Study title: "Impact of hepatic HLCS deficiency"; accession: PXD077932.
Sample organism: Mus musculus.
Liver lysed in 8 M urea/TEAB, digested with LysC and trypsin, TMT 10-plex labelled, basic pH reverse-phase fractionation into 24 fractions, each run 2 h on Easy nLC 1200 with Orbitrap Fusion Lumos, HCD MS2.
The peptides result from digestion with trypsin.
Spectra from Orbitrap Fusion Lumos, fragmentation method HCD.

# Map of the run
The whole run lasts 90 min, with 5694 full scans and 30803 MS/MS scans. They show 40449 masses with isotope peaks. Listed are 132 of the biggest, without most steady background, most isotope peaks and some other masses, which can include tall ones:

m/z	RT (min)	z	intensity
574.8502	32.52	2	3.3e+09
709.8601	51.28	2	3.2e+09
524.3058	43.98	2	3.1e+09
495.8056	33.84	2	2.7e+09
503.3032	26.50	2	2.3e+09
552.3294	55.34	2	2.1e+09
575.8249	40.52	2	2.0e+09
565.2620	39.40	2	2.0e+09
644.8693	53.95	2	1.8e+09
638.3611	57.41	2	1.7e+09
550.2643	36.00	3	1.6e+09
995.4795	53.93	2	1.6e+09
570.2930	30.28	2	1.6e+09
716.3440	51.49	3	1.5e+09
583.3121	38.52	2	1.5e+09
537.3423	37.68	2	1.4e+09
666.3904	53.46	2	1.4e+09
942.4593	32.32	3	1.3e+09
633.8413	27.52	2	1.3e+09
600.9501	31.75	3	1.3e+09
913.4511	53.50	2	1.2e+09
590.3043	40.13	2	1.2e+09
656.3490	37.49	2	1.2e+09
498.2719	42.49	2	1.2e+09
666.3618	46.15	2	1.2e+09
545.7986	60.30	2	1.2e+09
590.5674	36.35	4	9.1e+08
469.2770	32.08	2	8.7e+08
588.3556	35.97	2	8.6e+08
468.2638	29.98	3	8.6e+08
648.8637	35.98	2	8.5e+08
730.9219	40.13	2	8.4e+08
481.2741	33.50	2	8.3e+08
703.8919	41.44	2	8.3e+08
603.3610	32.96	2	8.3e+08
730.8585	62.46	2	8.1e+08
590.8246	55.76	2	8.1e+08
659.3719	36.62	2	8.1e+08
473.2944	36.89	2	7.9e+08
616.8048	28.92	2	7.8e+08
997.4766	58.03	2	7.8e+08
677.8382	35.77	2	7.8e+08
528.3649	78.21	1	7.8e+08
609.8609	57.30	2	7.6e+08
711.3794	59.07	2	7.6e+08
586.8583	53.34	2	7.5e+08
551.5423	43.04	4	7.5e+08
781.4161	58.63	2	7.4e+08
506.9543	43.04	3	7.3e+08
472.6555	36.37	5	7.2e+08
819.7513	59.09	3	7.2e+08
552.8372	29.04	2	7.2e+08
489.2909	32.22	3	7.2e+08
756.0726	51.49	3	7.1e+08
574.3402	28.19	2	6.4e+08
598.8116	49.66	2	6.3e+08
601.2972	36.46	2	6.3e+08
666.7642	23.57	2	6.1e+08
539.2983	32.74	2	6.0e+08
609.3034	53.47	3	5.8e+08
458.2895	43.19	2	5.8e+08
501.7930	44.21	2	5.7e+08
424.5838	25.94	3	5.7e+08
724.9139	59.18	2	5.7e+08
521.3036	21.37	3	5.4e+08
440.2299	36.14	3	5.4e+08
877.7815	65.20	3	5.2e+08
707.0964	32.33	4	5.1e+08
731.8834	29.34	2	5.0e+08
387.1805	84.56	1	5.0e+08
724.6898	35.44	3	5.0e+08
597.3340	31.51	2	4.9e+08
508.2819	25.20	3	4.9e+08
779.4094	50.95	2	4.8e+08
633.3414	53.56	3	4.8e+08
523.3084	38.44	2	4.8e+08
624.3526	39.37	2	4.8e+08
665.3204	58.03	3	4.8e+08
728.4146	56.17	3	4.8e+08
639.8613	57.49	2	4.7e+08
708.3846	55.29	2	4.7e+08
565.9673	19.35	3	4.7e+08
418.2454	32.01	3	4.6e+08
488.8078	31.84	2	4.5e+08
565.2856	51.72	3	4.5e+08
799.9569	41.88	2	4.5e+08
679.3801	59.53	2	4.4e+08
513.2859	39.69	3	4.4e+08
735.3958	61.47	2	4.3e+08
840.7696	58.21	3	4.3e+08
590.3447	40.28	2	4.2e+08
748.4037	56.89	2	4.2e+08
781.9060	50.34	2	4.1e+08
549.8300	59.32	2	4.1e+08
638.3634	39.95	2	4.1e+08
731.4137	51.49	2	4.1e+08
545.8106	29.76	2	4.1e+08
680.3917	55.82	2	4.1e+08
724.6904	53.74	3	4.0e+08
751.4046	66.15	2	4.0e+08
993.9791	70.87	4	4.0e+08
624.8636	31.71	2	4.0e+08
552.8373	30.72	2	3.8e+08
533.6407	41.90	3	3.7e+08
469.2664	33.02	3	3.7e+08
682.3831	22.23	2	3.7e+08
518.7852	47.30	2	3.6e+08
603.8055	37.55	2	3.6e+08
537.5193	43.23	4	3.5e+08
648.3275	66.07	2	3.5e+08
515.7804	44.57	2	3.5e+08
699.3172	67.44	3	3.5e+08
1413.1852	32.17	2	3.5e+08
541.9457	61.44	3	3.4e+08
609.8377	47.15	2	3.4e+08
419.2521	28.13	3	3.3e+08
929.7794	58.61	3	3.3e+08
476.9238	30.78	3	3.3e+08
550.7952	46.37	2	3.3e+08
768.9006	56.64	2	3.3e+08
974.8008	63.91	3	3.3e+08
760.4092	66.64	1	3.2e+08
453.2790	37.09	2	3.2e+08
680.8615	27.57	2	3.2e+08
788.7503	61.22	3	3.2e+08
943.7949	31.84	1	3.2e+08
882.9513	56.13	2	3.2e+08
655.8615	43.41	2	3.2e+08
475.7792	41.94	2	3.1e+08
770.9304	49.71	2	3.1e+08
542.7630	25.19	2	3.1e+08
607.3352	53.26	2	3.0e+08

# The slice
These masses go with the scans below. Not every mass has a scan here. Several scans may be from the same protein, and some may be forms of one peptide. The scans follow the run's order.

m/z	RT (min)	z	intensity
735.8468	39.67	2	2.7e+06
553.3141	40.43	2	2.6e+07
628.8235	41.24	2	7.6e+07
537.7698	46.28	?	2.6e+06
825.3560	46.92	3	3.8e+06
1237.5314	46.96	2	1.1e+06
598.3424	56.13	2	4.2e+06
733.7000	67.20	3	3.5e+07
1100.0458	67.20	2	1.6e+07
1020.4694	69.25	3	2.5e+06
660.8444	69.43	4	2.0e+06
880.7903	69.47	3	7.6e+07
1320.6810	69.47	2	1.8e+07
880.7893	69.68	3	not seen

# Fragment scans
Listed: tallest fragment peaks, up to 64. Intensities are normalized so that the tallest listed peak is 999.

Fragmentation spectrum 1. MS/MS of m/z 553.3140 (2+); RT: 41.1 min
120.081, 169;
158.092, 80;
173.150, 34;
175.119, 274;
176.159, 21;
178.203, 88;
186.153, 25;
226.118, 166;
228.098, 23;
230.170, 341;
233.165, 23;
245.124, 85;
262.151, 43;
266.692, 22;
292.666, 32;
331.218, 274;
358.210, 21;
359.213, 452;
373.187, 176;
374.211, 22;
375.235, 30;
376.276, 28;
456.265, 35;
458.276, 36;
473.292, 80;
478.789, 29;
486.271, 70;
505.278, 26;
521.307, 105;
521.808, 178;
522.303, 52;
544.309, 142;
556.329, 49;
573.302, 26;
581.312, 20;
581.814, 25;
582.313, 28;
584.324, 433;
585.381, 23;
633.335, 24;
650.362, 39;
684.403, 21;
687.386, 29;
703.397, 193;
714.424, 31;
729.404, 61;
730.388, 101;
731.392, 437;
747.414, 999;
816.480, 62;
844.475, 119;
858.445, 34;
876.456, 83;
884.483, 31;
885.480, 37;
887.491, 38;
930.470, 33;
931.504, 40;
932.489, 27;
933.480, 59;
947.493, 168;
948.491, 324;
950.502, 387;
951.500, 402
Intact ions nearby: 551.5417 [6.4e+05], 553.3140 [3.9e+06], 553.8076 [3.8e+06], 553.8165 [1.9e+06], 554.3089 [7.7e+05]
Interpreted peaks: y(1) at 175.119; y(2) at 262.151; y(3) at 375.235; y(4) at 522.303; y(5) at 650.362; y(6) at 747.414; y(6)(2+) at 374.211; b(1) at 359.213; b(2) at 456.265; b(3) at 584.324; b(4) at 731.392; b(5) at 844.475; b(6) at 931.504; y(1)-NH3 at 158.092; y(2)-NH3 at 245.124; y(3)-NH3 at 358.210; y(4)-NH3 at 505.278; y(5)-NH3 at 633.335; y(6)-H2O at 729.404; y(6)-NH3 at 730.388; a(1) at 331.218; a(3) at 556.329; a(4) at 703.397; a(5) at 816.480; parent-H2O(2+) at 544.309; internal PQ at 226.118; internal PQF at 373.187; internal PQFI at 486.271; internal PQFIS at 573.302; imm F at 120.081; intact tag at 230.170
What it could be:
  (+229.16)-EPQFISR - near certain
Protein: Vitronectin (Vtn, P29788)

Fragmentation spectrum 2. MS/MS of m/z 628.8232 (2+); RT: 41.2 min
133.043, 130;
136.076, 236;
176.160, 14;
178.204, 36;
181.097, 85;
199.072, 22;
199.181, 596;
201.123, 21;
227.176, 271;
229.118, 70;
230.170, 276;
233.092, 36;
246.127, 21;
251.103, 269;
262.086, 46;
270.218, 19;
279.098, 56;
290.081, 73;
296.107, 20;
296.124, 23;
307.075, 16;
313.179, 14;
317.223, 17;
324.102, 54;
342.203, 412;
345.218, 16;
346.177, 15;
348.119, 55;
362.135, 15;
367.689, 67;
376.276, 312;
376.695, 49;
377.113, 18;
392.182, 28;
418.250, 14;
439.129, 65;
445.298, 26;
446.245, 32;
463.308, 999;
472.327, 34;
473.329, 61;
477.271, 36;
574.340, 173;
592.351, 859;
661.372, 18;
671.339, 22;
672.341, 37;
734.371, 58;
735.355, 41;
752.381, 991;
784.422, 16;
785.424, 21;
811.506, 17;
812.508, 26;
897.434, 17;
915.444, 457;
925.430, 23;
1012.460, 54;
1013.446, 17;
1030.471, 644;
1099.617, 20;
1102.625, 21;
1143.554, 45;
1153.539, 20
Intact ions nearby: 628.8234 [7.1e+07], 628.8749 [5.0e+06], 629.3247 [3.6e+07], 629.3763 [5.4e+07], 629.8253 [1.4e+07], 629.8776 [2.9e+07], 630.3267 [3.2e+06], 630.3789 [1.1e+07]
Interpreted peaks: y(1) at 376.276; y(2) at 463.308; y(3) at 592.351; y(4) at 752.381; y(4)(2+) at 376.695; y(5) at 915.444; y(6) at 1030.471; y(7) at 1143.554; b(2) at 227.176; b(3) at 342.203; y(2)-H2O at 445.298; y(3)-H2O at 574.340; y(4)-H2O at 734.371; y(4)-NH3 at 735.355; y(4)-H2O(2+) at 367.689; y(5)-H2O at 897.434; y(6)-H2O at 1012.460; y(6)-NH3 at 1013.446; a(2) at 199.181; internal LD-CO at 201.123; internal LD at 229.118; internal DY-CO at 251.103; internal C(+57.02)E-CO at 262.086; internal DY at 279.098; internal C(+57.02)E at 290.081; internal YC(+57.02)-CO at 296.107; internal YC(+57.02) at 324.102; internal C(+57.02)ES at 377.113; internal LDY at 392.182; internal DYC(+57.02) at 439.129; imm C(cam) at 133.043; imm Y at 136.076; intact tag at 230.170
What it could be:
  LLDYC(+57.02)ESK(+229.16) - near certain
Protein: Aldo-keto reductase family 1 member C13 (Akr1c13, Q8VC28)

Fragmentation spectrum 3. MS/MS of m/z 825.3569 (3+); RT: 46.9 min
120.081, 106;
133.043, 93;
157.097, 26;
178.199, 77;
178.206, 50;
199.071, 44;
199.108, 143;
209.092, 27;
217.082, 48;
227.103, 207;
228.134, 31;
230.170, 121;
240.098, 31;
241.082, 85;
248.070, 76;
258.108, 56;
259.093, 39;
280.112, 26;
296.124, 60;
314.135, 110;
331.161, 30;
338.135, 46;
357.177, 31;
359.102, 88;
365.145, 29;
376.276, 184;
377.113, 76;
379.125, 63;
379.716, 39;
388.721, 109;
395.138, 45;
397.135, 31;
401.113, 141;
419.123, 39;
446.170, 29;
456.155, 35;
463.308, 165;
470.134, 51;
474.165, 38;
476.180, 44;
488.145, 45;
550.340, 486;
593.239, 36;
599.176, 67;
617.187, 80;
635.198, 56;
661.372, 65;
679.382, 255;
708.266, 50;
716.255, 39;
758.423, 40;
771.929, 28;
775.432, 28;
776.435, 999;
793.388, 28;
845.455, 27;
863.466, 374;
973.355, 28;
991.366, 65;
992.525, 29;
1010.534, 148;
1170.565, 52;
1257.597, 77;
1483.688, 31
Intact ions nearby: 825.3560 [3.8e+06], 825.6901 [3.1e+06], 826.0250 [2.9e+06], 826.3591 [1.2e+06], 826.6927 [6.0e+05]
Interpreted peaks: y(1) at 376.276; y(2) at 463.308; y(3) at 550.340; y(4) at 679.382; y(5) at 776.435; y(5)(2+) at 388.721; y(6) at 863.466; y(7) at 1010.534; y(8) at 1170.565; y(9) at 1257.597; y(11) at 1483.688; b(2) at 259.093; b(3) at 419.123; b(5) at 635.198; b(8) at 991.366; y(4)-H2O at 661.372; y(5)-H2O at 758.423; y(5)-H2O(2+) at 379.716; y(6)-H2O at 845.455; y(7)-H2O at 992.525; b(2)-H2O at 241.082; b(3)-H2O at 401.113; b(4)-H2O at 488.145; b(5)-H2O at 617.187; b(6)-H2O at 716.255; b(8)-H2O at 973.355; internal SE-H2O at 199.071; internal EP-CO at 199.108; internal EP-H2O at 209.092; internal SE at 217.082; internal EP at 227.103; internal VQ at 228.134; internal QE-H2O at 240.098; internal C(+57.02)S at 248.070; internal QE at 258.108; internal PES-H2O at 296.124; internal PES at 314.135; internal EVQ at 357.177; internal EC(+57.02)S-H2O at 359.102; internal EC(+57.02)S at 377.113; internal SC(+57.02)F at 395.138; internal PESC(+57.02) at 474.165; internal C(+57.02)SEV at 476.180; internal PESC(+57.02)FS at 708.266; imm F at 120.081; imm C(cam) at 133.043; intact tag at 230.170
What it could be:
  EEC(+57.02)SEVQEPESC(+57.02)FSPESSK(+229.16) - near certain
Protein: Afamin (Afm, O89020)

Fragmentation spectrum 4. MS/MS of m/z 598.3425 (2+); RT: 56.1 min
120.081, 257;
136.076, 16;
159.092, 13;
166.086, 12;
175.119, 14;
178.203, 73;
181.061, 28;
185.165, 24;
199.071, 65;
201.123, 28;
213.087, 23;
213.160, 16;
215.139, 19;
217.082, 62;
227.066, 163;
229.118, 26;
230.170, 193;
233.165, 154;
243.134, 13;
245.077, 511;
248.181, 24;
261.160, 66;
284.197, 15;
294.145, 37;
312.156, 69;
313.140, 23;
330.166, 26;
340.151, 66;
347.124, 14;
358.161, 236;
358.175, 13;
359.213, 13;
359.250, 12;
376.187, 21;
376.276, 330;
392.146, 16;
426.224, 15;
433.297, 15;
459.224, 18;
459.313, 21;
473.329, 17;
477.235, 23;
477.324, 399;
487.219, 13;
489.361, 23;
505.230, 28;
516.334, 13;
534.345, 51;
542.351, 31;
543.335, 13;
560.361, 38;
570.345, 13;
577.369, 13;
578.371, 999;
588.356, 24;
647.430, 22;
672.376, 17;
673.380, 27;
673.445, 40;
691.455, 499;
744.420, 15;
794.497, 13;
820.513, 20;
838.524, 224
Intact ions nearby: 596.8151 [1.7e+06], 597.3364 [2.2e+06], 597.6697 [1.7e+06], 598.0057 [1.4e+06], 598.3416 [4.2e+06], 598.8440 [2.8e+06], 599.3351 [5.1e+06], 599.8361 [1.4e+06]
Interpreted peaks: y(1) at 376.276; y(2) at 477.324; y(3) at 578.371; y(4) at 691.455; y(5) at 838.524; b(2) at 245.077; b(3) at 358.161; b(4) at 505.230; y(1)-NH3 at 359.250; y(2)-H2O at 459.313; y(3)-H2O at 560.361; y(4)-H2O at 673.445; y(5)-H2O at 820.513; b(2)-H2O at 227.066; b(3)-H2O at 340.151; b(4)-H2O at 487.219; a(2) at 217.082; a(3) at 330.166; a(4) at 477.235; internal DL-CO at 201.123; internal IT at 215.139; internal DL at 229.118; internal LF-CO at 233.165; internal LF at 261.160; internal DLF at 376.187; imm F at 120.081; intact tag at 230.170
What it could be:
  EDLFITTK(+229.16) - likely
  EDIFLTTK(+229.16) - long shot
Protein: Aldo-keto reductase family 1 member C13 (Akr1c13, Q8VC28)

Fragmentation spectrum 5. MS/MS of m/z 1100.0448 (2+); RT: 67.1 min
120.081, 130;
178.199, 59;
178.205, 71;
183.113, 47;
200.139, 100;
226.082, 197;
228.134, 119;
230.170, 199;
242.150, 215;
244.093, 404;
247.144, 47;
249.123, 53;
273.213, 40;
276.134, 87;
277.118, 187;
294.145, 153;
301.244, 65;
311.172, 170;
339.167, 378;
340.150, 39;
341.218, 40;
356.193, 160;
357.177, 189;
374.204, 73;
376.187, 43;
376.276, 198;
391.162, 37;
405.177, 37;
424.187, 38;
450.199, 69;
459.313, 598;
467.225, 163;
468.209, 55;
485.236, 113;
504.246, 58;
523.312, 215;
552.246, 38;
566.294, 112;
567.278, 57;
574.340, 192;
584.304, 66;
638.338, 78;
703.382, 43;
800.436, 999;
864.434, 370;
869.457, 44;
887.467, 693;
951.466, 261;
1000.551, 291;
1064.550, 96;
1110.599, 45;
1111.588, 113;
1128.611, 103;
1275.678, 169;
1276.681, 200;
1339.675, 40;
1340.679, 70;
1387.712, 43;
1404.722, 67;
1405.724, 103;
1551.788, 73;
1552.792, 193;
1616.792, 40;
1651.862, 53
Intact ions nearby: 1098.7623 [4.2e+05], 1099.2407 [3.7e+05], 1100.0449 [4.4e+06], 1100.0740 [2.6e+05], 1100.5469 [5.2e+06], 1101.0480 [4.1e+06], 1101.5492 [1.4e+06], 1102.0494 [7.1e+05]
Interpreted peaks: y(1) at 376.276; y(2) at 523.312; y(3) at 638.338; y(5) at 864.434; y(6) at 951.466; y(7) at 1064.550; y(9) at 1339.675; b(2) at 244.093; b(3) at 357.177; b(4) at 485.236; b(5) at 584.304; y(2)-CH4SO at 459.313; y(3)-CH4SO at 574.340; y(4)-CH4SO at 703.382; y(5)-CH4SO at 800.436; y(6)-CH4SO at 887.467; y(7)-CH4SO at 1000.551; y(8)-CH4SO at 1128.611; y(9)-CH4SO at 1275.678; y(10)-CH4SO at 1404.722; y(11)-CH4SO at 1551.788; b(2)-H2O at 226.082; b(3)-H2O at 339.167; b(3)-NH3 at 340.150; b(4)-H2O at 467.225; b(4)-NH3 at 468.209; b(5)-H2O at 566.294; b(5)-NH3 at 567.278; internal LQV at 341.218; internal NLQ at 356.193; internal VFE at 376.187; internal EFQ at 405.177; internal FEF at 424.187; internal QVFE at 504.246; internal FEFQ at 552.246; imm F at 120.081; intact tag at 230.170; y(9)-CH4SO isotope at 1276.681; y(10)-CH4SO isotope at 1405.724
What it could be:
  ENLQVFEFQLSPEDM(+15.99)K(+229.16) - near certain
Protein: a variant or close relative of Aldo-keto reductase family 1 member C13 (Akr1c13, Q8VC28)

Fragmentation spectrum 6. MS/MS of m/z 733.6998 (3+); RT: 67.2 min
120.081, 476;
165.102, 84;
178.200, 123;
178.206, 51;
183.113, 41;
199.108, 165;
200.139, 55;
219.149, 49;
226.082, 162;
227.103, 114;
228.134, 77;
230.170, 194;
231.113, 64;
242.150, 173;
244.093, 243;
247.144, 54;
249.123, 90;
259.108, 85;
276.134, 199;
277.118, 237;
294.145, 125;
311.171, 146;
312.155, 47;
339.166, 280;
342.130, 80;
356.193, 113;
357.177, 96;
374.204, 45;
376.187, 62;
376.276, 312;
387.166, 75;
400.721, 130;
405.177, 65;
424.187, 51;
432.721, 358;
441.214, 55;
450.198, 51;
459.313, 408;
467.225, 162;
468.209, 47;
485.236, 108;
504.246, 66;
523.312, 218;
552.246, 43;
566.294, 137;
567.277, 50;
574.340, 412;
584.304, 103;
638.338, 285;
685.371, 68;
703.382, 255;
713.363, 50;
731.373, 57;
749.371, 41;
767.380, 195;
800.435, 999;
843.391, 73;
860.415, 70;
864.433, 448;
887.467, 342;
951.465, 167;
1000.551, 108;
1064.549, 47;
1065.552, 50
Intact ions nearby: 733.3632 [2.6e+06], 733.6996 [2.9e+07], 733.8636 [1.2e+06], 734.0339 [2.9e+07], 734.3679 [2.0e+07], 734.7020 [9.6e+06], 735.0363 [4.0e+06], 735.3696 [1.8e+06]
The same neutral mass as scan 5, in a different charge state and at about the same time. Shared peaks include that scan's b(4), b(5), y(1), y(2), y(3), y(5), y(6) and y(7).
Interpreted peaks: y(1) at 376.276; y(2) at 523.312; y(3) at 638.338; y(4) at 767.380; y(5) at 864.433; y(5)(2+) at 432.721; y(6) at 951.465; y(7) at 1064.549; b(2) at 244.093; b(3) at 357.177; b(4) at 485.236; b(5) at 584.304; b(6) at 731.373; b(7) at 860.415; y(2)-CH4SO at 459.313; y(3)-CH4SO at 574.340; y(4)-H2O at 749.371; y(5)-CH4SO at 800.435; y(5)-CH4SO(2+) at 400.721; y(6)-CH4SO at 887.467; y(7)-CH4SO at 1000.551; b(2)-H2O at 226.082; b(3)-H2O at 339.166; b(4)-H2O at 467.225; b(4)-NH3 at 468.209; b(5)-H2O at 566.294; b(5)-NH3 at 567.277; b(6)-H2O at 713.363; b(7)-NH3 at 843.391; a(6) at 703.382; internal PE-CO at 199.108; internal NL-CO at 200.139; internal VF-CO at 219.149; internal PE at 227.103; internal NL at 228.134; internal LQ at 242.150; internal VF at 247.144; internal FE-CO at 249.123; internal FE-H2O at 259.108; internal FQ at 276.134; internal FE at 277.118; internal PED at 342.130; internal NLQ at 356.193; internal VFE at 376.187; internal EFQ-H2O at 387.166; internal EFQ at 405.177; internal FEF at 424.187; internal QVFE at 504.246; internal FEFQ at 552.246; imm F at 120.081; intact tag at 230.170; y(7) isotope at 1065.552
What it could be:
  ENLQVFEFQLSPEDM(+15.99)K(+229.16) - near certain
Protein: a variant or close relative of Aldo-keto reductase family 1 member C13 (Akr1c13, Q8VC28)

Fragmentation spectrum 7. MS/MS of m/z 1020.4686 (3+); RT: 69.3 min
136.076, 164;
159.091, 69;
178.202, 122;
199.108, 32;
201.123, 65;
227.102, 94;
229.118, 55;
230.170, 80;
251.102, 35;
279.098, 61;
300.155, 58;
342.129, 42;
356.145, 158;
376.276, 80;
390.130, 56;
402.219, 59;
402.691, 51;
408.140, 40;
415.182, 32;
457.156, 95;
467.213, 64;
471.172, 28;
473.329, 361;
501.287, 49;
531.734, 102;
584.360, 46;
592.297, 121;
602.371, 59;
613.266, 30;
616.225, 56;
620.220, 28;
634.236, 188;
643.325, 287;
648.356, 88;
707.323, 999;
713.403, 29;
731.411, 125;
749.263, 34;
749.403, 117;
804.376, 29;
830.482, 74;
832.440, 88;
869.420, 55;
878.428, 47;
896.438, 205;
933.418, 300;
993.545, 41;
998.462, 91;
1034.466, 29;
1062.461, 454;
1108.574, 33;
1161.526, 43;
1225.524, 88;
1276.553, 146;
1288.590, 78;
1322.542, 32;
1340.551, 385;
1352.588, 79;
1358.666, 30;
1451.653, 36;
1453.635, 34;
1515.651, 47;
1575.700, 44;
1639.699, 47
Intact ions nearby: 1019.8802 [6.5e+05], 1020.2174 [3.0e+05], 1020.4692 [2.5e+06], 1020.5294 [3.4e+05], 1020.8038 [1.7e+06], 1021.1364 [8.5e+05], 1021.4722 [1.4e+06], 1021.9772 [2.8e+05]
Interpreted peaks: y(1) at 376.276; y(2) at 473.329; y(3) at 602.371; y(4) at 731.411; y(5) at 830.482; y(6) at 993.545; y(7) at 1108.574; y(9) at 1358.666; b(2) at 402.219; b(3) at 501.287; b(4) at 648.356; b(5) at 749.403; b(6) at 896.438; b(10) at 1352.588; b(11) at 1515.651; y(3)-H2O at 584.360; y(4)-H2O at 713.403; b(6)-CH4SO at 832.440; b(6)-H2O at 878.428; b(10)-CH4SO at 1288.590; b(11)-CH4SO at 1451.653; internal PED at 342.129; internal EEP at 356.145; internal PEDD at 457.156; internal PEDDY at 620.220; imm Y at 136.076; imm W at 159.091; intact tag at 230.170
What it could be:
  (+229.16)-GDVFTM(+15.99)PEDDYWSYDYVEEPK(+229.16) - near certain
Protein: Vitronectin (Vtn, P29788)

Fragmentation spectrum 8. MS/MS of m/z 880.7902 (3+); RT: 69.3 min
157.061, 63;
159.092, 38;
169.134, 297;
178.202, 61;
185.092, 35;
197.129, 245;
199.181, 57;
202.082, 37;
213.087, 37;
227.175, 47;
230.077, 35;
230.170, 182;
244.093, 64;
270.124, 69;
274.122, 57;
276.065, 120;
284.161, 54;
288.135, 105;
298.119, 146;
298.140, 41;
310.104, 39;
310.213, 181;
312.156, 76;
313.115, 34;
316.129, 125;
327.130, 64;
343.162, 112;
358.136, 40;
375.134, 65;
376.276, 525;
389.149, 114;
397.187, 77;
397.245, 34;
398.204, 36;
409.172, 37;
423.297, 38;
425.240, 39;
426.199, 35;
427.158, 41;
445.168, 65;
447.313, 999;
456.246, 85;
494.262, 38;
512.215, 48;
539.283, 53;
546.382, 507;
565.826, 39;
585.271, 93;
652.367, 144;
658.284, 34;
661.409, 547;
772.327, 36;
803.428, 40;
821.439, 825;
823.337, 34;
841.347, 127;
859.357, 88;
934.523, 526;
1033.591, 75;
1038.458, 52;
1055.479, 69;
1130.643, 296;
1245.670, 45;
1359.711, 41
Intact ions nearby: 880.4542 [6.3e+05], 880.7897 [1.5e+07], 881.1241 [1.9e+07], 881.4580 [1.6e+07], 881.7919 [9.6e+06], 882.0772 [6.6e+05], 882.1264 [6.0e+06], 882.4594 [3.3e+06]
Interpreted peaks: y(1) at 376.276; y(2) at 447.313; y(3) at 546.382; y(4) at 661.409; y(5) at 821.439; y(6) at 934.523; y(7) at 1033.591; y(8) at 1130.643; y(8)(2+) at 565.826; y(9) at 1245.670; y(10) at 1359.711; b(2) at 316.129; b(5) at 658.284; b(6) at 772.327; b(7) at 859.357; b(9) at 1055.479; y(5)-H2O at 803.428; b(2)-H2O at 298.119; b(3)-H2O at 397.187; b(4)-H2O at 512.215; b(7)-H2O at 841.347; b(9)-NH3 at 1038.458; a(2) at 288.135; internal PV-CO at 169.134; internal SP at 185.092; internal PV at 197.129; internal LL-CO at 199.181; internal NS at 202.082; internal DP at 213.087; internal LL at 227.175; internal ND at 230.077; internal DQ at 244.093; internal LC(+57.02) at 274.122; internal C(+57.02)D at 276.065; internal SPV at 284.161; internal PVL at 310.213; internal DPV at 312.156; internal NDP at 327.130; internal VDQ at 343.162; internal DQN at 358.136; internal C(+57.02)DV at 375.134; internal LC(+57.02)D at 389.149; internal SPVL at 397.245; internal NSPV at 398.204; internal PVLL at 423.297; internal DPVL at 425.240; internal NDPV at 426.199; internal DQNS at 445.168; internal LLND at 456.246; internal PVLC(+57.02)D at 585.271; internal PVLLND at 652.367; imm W at 159.092; intact tag at 230.170
What it could be:
  EWVDQNSPVLLNDPVLC(+57.02)DVAK(+229.16) - near certain
Protein: Aldo-keto reductase family 1 member C13 (Akr1c13, Q8VC28)

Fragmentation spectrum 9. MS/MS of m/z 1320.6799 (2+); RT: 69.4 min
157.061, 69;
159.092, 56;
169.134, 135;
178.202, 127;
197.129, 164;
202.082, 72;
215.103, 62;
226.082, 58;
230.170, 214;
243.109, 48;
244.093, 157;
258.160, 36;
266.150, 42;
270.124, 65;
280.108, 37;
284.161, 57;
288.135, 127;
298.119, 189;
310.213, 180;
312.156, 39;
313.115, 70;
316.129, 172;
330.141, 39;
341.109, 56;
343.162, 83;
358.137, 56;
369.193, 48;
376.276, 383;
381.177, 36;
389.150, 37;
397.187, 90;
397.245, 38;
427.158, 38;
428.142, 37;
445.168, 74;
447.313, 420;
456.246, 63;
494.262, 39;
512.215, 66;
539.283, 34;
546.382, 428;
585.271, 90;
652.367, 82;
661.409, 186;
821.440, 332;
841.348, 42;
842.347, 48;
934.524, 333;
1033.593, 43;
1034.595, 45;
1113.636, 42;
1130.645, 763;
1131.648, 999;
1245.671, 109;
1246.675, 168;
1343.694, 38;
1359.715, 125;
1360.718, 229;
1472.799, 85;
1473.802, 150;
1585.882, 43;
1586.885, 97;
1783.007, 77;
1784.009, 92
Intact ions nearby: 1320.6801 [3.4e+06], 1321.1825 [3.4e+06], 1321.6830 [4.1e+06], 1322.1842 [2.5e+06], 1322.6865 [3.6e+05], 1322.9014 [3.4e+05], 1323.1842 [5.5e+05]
The same neutral mass as scan 8, in a different charge state and at about the same time. Recurring here: that scan's y(3), y(4), y(5), y(6), y(7), y(8), y(9) and y(10).
Interpreted peaks: y(1) at 376.276; y(2) at 447.313; y(3) at 546.382; y(4) at 661.409; y(5) at 821.440; y(6) at 934.524; y(7) at 1033.593; y(8) at 1130.645; y(9) at 1245.671; y(10) at 1359.715; y(11) at 1472.799; y(12) at 1585.882; b(2) at 316.129; b(2)-H2O at 298.119; b(3)-H2O at 397.187; b(4)-H2O at 512.215; b(7)-H2O at 841.348; a(2) at 288.135; internal PV-CO at 169.134; internal PV at 197.129; internal NS at 202.082; internal VD at 215.103; internal QN at 243.109; internal DQ at 244.093; internal SPV-H2O at 266.150; internal SPV at 284.161; internal PVL at 310.213; internal DPV at 312.156; internal QNS at 330.141; internal VDQ at 343.162; internal DQN at 358.137; internal LC(+57.02)D at 389.150; internal SPVL at 397.245; internal DQNS at 445.168; internal LLND at 456.246; internal PVLC(+57.02)D at 585.271; internal PVLLND at 652.367; imm W at 159.092; intact tag at 230.170; y(7) isotope at 1034.595; y(8) isotope at 1131.648; y(11) isotope at 1473.802
What it could be:
  EWVDQNSPVLLNDPVLC(+57.02)DVAK(+229.16) - near certain
Protein: Aldo-keto reductase family 1 member C13 (Akr1c13, Q8VC28)

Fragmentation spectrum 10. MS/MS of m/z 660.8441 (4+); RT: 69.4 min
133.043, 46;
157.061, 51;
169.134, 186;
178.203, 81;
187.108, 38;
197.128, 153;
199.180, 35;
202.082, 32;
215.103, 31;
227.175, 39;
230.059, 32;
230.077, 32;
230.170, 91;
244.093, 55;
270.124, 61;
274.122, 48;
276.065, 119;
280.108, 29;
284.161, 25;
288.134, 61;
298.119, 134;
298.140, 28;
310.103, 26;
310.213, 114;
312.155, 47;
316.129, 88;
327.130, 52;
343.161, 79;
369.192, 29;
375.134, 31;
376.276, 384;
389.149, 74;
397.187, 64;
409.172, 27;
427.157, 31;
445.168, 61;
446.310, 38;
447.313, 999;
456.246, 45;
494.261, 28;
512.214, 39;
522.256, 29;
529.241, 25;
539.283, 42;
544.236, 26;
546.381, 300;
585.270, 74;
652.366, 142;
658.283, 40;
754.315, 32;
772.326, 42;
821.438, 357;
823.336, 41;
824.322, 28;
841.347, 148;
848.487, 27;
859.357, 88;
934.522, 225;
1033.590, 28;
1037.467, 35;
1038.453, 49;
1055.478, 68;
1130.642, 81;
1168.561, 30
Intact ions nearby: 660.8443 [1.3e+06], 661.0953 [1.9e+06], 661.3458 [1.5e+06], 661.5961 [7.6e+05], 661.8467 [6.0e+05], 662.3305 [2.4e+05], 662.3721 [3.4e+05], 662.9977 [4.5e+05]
Same neutral mass as scan 8, in a different charge state and at about the same time. Recurring here: that scan's b(9), y(1), y(2), y(3), y(5), y(6), y(7) and y(8).
Interpreted peaks: y(1) at 376.276; y(2) at 447.313; y(3) at 546.381; y(5) at 821.438; y(6) at 934.522; y(7) at 1033.590; y(8) at 1130.642; b(2) at 316.129; b(5) at 658.283; b(6) at 772.326; b(7) at 859.357; b(9) at 1055.478; b(10) at 1168.561; b(2)-H2O at 298.119; b(3)-H2O at 397.187; b(4)-H2O at 512.214; b(6)-H2O at 754.315; b(7)-H2O at 841.347; b(9)-H2O at 1037.467; b(9)-NH3 at 1038.453; a(2) at 288.134; internal PV-CO at 169.134; internal VD-CO at 187.108; internal PV at 197.128; internal LL-CO at 199.180; internal NS at 202.082; internal VD at 215.103; internal LL at 227.175; internal ND at 230.077; internal DQ at 244.093; internal LC(+57.02) at 274.122; internal C(+57.02)D at 276.065; internal SPV at 284.161; internal PVL at 310.213; internal DPV at 312.155; internal NDP at 327.130; internal VDQ at 343.161; internal C(+57.02)DV at 375.134; internal LC(+57.02)D at 389.149; internal DQNS at 445.168; internal LLND at 456.246; internal WVDQ at 529.241; internal PVLC(+57.02)D at 585.270; internal PVLLND at 652.366; imm C(cam) at 133.043; intact tag at 230.170
What it could be:
  EWVDQNSPVLLNDPVLC(+57.02)DVAK(+229.16) - near certain
Protein: Aldo-keto reductase family 1 member C13 (Akr1c13, Q8VC28)

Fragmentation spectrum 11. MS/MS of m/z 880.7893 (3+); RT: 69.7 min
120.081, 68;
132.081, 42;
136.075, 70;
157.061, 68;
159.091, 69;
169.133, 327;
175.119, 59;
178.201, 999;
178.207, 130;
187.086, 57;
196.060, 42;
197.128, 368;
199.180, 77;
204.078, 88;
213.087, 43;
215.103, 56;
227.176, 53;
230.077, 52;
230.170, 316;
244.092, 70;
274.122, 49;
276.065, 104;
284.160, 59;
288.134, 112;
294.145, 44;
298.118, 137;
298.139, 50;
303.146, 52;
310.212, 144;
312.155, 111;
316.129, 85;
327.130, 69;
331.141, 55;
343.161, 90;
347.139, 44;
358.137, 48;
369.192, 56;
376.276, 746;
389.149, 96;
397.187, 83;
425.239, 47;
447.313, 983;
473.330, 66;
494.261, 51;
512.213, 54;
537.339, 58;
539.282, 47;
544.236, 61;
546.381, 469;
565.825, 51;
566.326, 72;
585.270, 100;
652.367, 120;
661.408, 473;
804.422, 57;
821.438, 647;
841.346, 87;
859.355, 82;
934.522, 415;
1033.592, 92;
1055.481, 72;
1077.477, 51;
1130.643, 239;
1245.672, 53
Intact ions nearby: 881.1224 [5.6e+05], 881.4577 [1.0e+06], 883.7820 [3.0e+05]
Same neutral mass as scan 9, in a different charge state and at about the same time. Recurring here: that scan's y(2), y(3), y(4), y(5), y(6), y(7), y(8) and y(9).
Interpreted peaks: y(1) at 376.276; y(2) at 447.313; y(3) at 546.381; y(4) at 661.408; y(5) at 821.438; y(6) at 934.522; y(7) at 1033.592; y(8) at 1130.643; y(8)(2+) at 565.825; y(9) at 1245.672; b(2) at 316.129; b(7) at 859.355; b(9) at 1055.481; b(2)-H2O at 298.118; b(3)-H2O at 397.187; b(4)-H2O at 512.213; b(7)-H2O at 841.346; a(2) at 288.134; internal PV-CO at 169.133; internal PV at 197.128; internal LL-CO at 199.180; internal DP at 213.087; internal VD at 215.103; internal LL at 227.176; internal ND at 230.077; internal DQ at 244.092; internal LC(+57.02) at 274.122; internal C(+57.02)D at 276.065; internal SPV at 284.160; internal PVL at 310.212; internal DPV at 312.155; internal NDP at 327.130; internal VDQ at 343.161; internal DQN at 358.137; internal LC(+57.02)D at 389.149; internal DPVL at 425.239; internal PVLLN at 537.339; internal PVLC(+57.02)D at 585.270; internal PVLLND at 652.367; imm W at 159.091; intact tag at 230.170
What it could be:
  EWVDQNSPVLLNDPVLC(+57.02)DVAK(+229.16) - near certain
Protein: Aldo-keto reductase family 1 member C13 (Akr1c13, Q8VC28)

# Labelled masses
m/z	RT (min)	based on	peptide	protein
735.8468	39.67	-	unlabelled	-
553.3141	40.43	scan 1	(+229.16)-EPQFISR	Vtn
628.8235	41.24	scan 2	LLDYC(+57.02)ESK(+229.16)	Akr1c13
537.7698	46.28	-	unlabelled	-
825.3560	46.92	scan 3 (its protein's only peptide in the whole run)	EEC(+57.02)SEVQEPESC(+57.02)FSPESSK(+229.16)	Afm (rests on one peptide)
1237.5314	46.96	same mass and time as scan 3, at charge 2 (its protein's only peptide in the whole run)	EEC(+57.02)SEVQEPESC(+57.02)FSPESSK(+229.16)	Afm (rests on one peptide)
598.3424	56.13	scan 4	EDLFITTK(+229.16) (I or L uncertain)	Akr1c13
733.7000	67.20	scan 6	ENLQVFEFQLSPEDM(+15.99)K(+229.16)	a variant or close relative of Akr1c13
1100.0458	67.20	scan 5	ENLQVFEFQLSPEDM(+15.99)K(+229.16)	a variant or close relative of Akr1c13
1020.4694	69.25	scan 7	(+229.16)-GDVFTM(+15.99)PEDDYWSYDYVEEPK(+229.16)	Vtn
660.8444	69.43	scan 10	EWVDQNSPVLLNDPVLC(+57.02)DVAK(+229.16)	Akr1c13
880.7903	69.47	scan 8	EWVDQNSPVLLNDPVLC(+57.02)DVAK(+229.16)	Akr1c13
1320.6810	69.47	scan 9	EWVDQNSPVLLNDPVLC(+57.02)DVAK(+229.16)	Akr1c13
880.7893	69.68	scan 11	EWVDQNSPVLLNDPVLC(+57.02)DVAK(+229.16)	Akr1c13

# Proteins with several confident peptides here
- Scans 1 and 7: 2 peptides of Vitronectin (Vtn, P29788). These scans cover residues 65-85 and 330-336 of its 478 residues.
- Scans 2, 4, 5, 6, 8, 9, 10 and 11: 4 peptides of Aldo-keto reductase family 1 member C13 (Akr1c13, Q8VC28) or of its close relatives.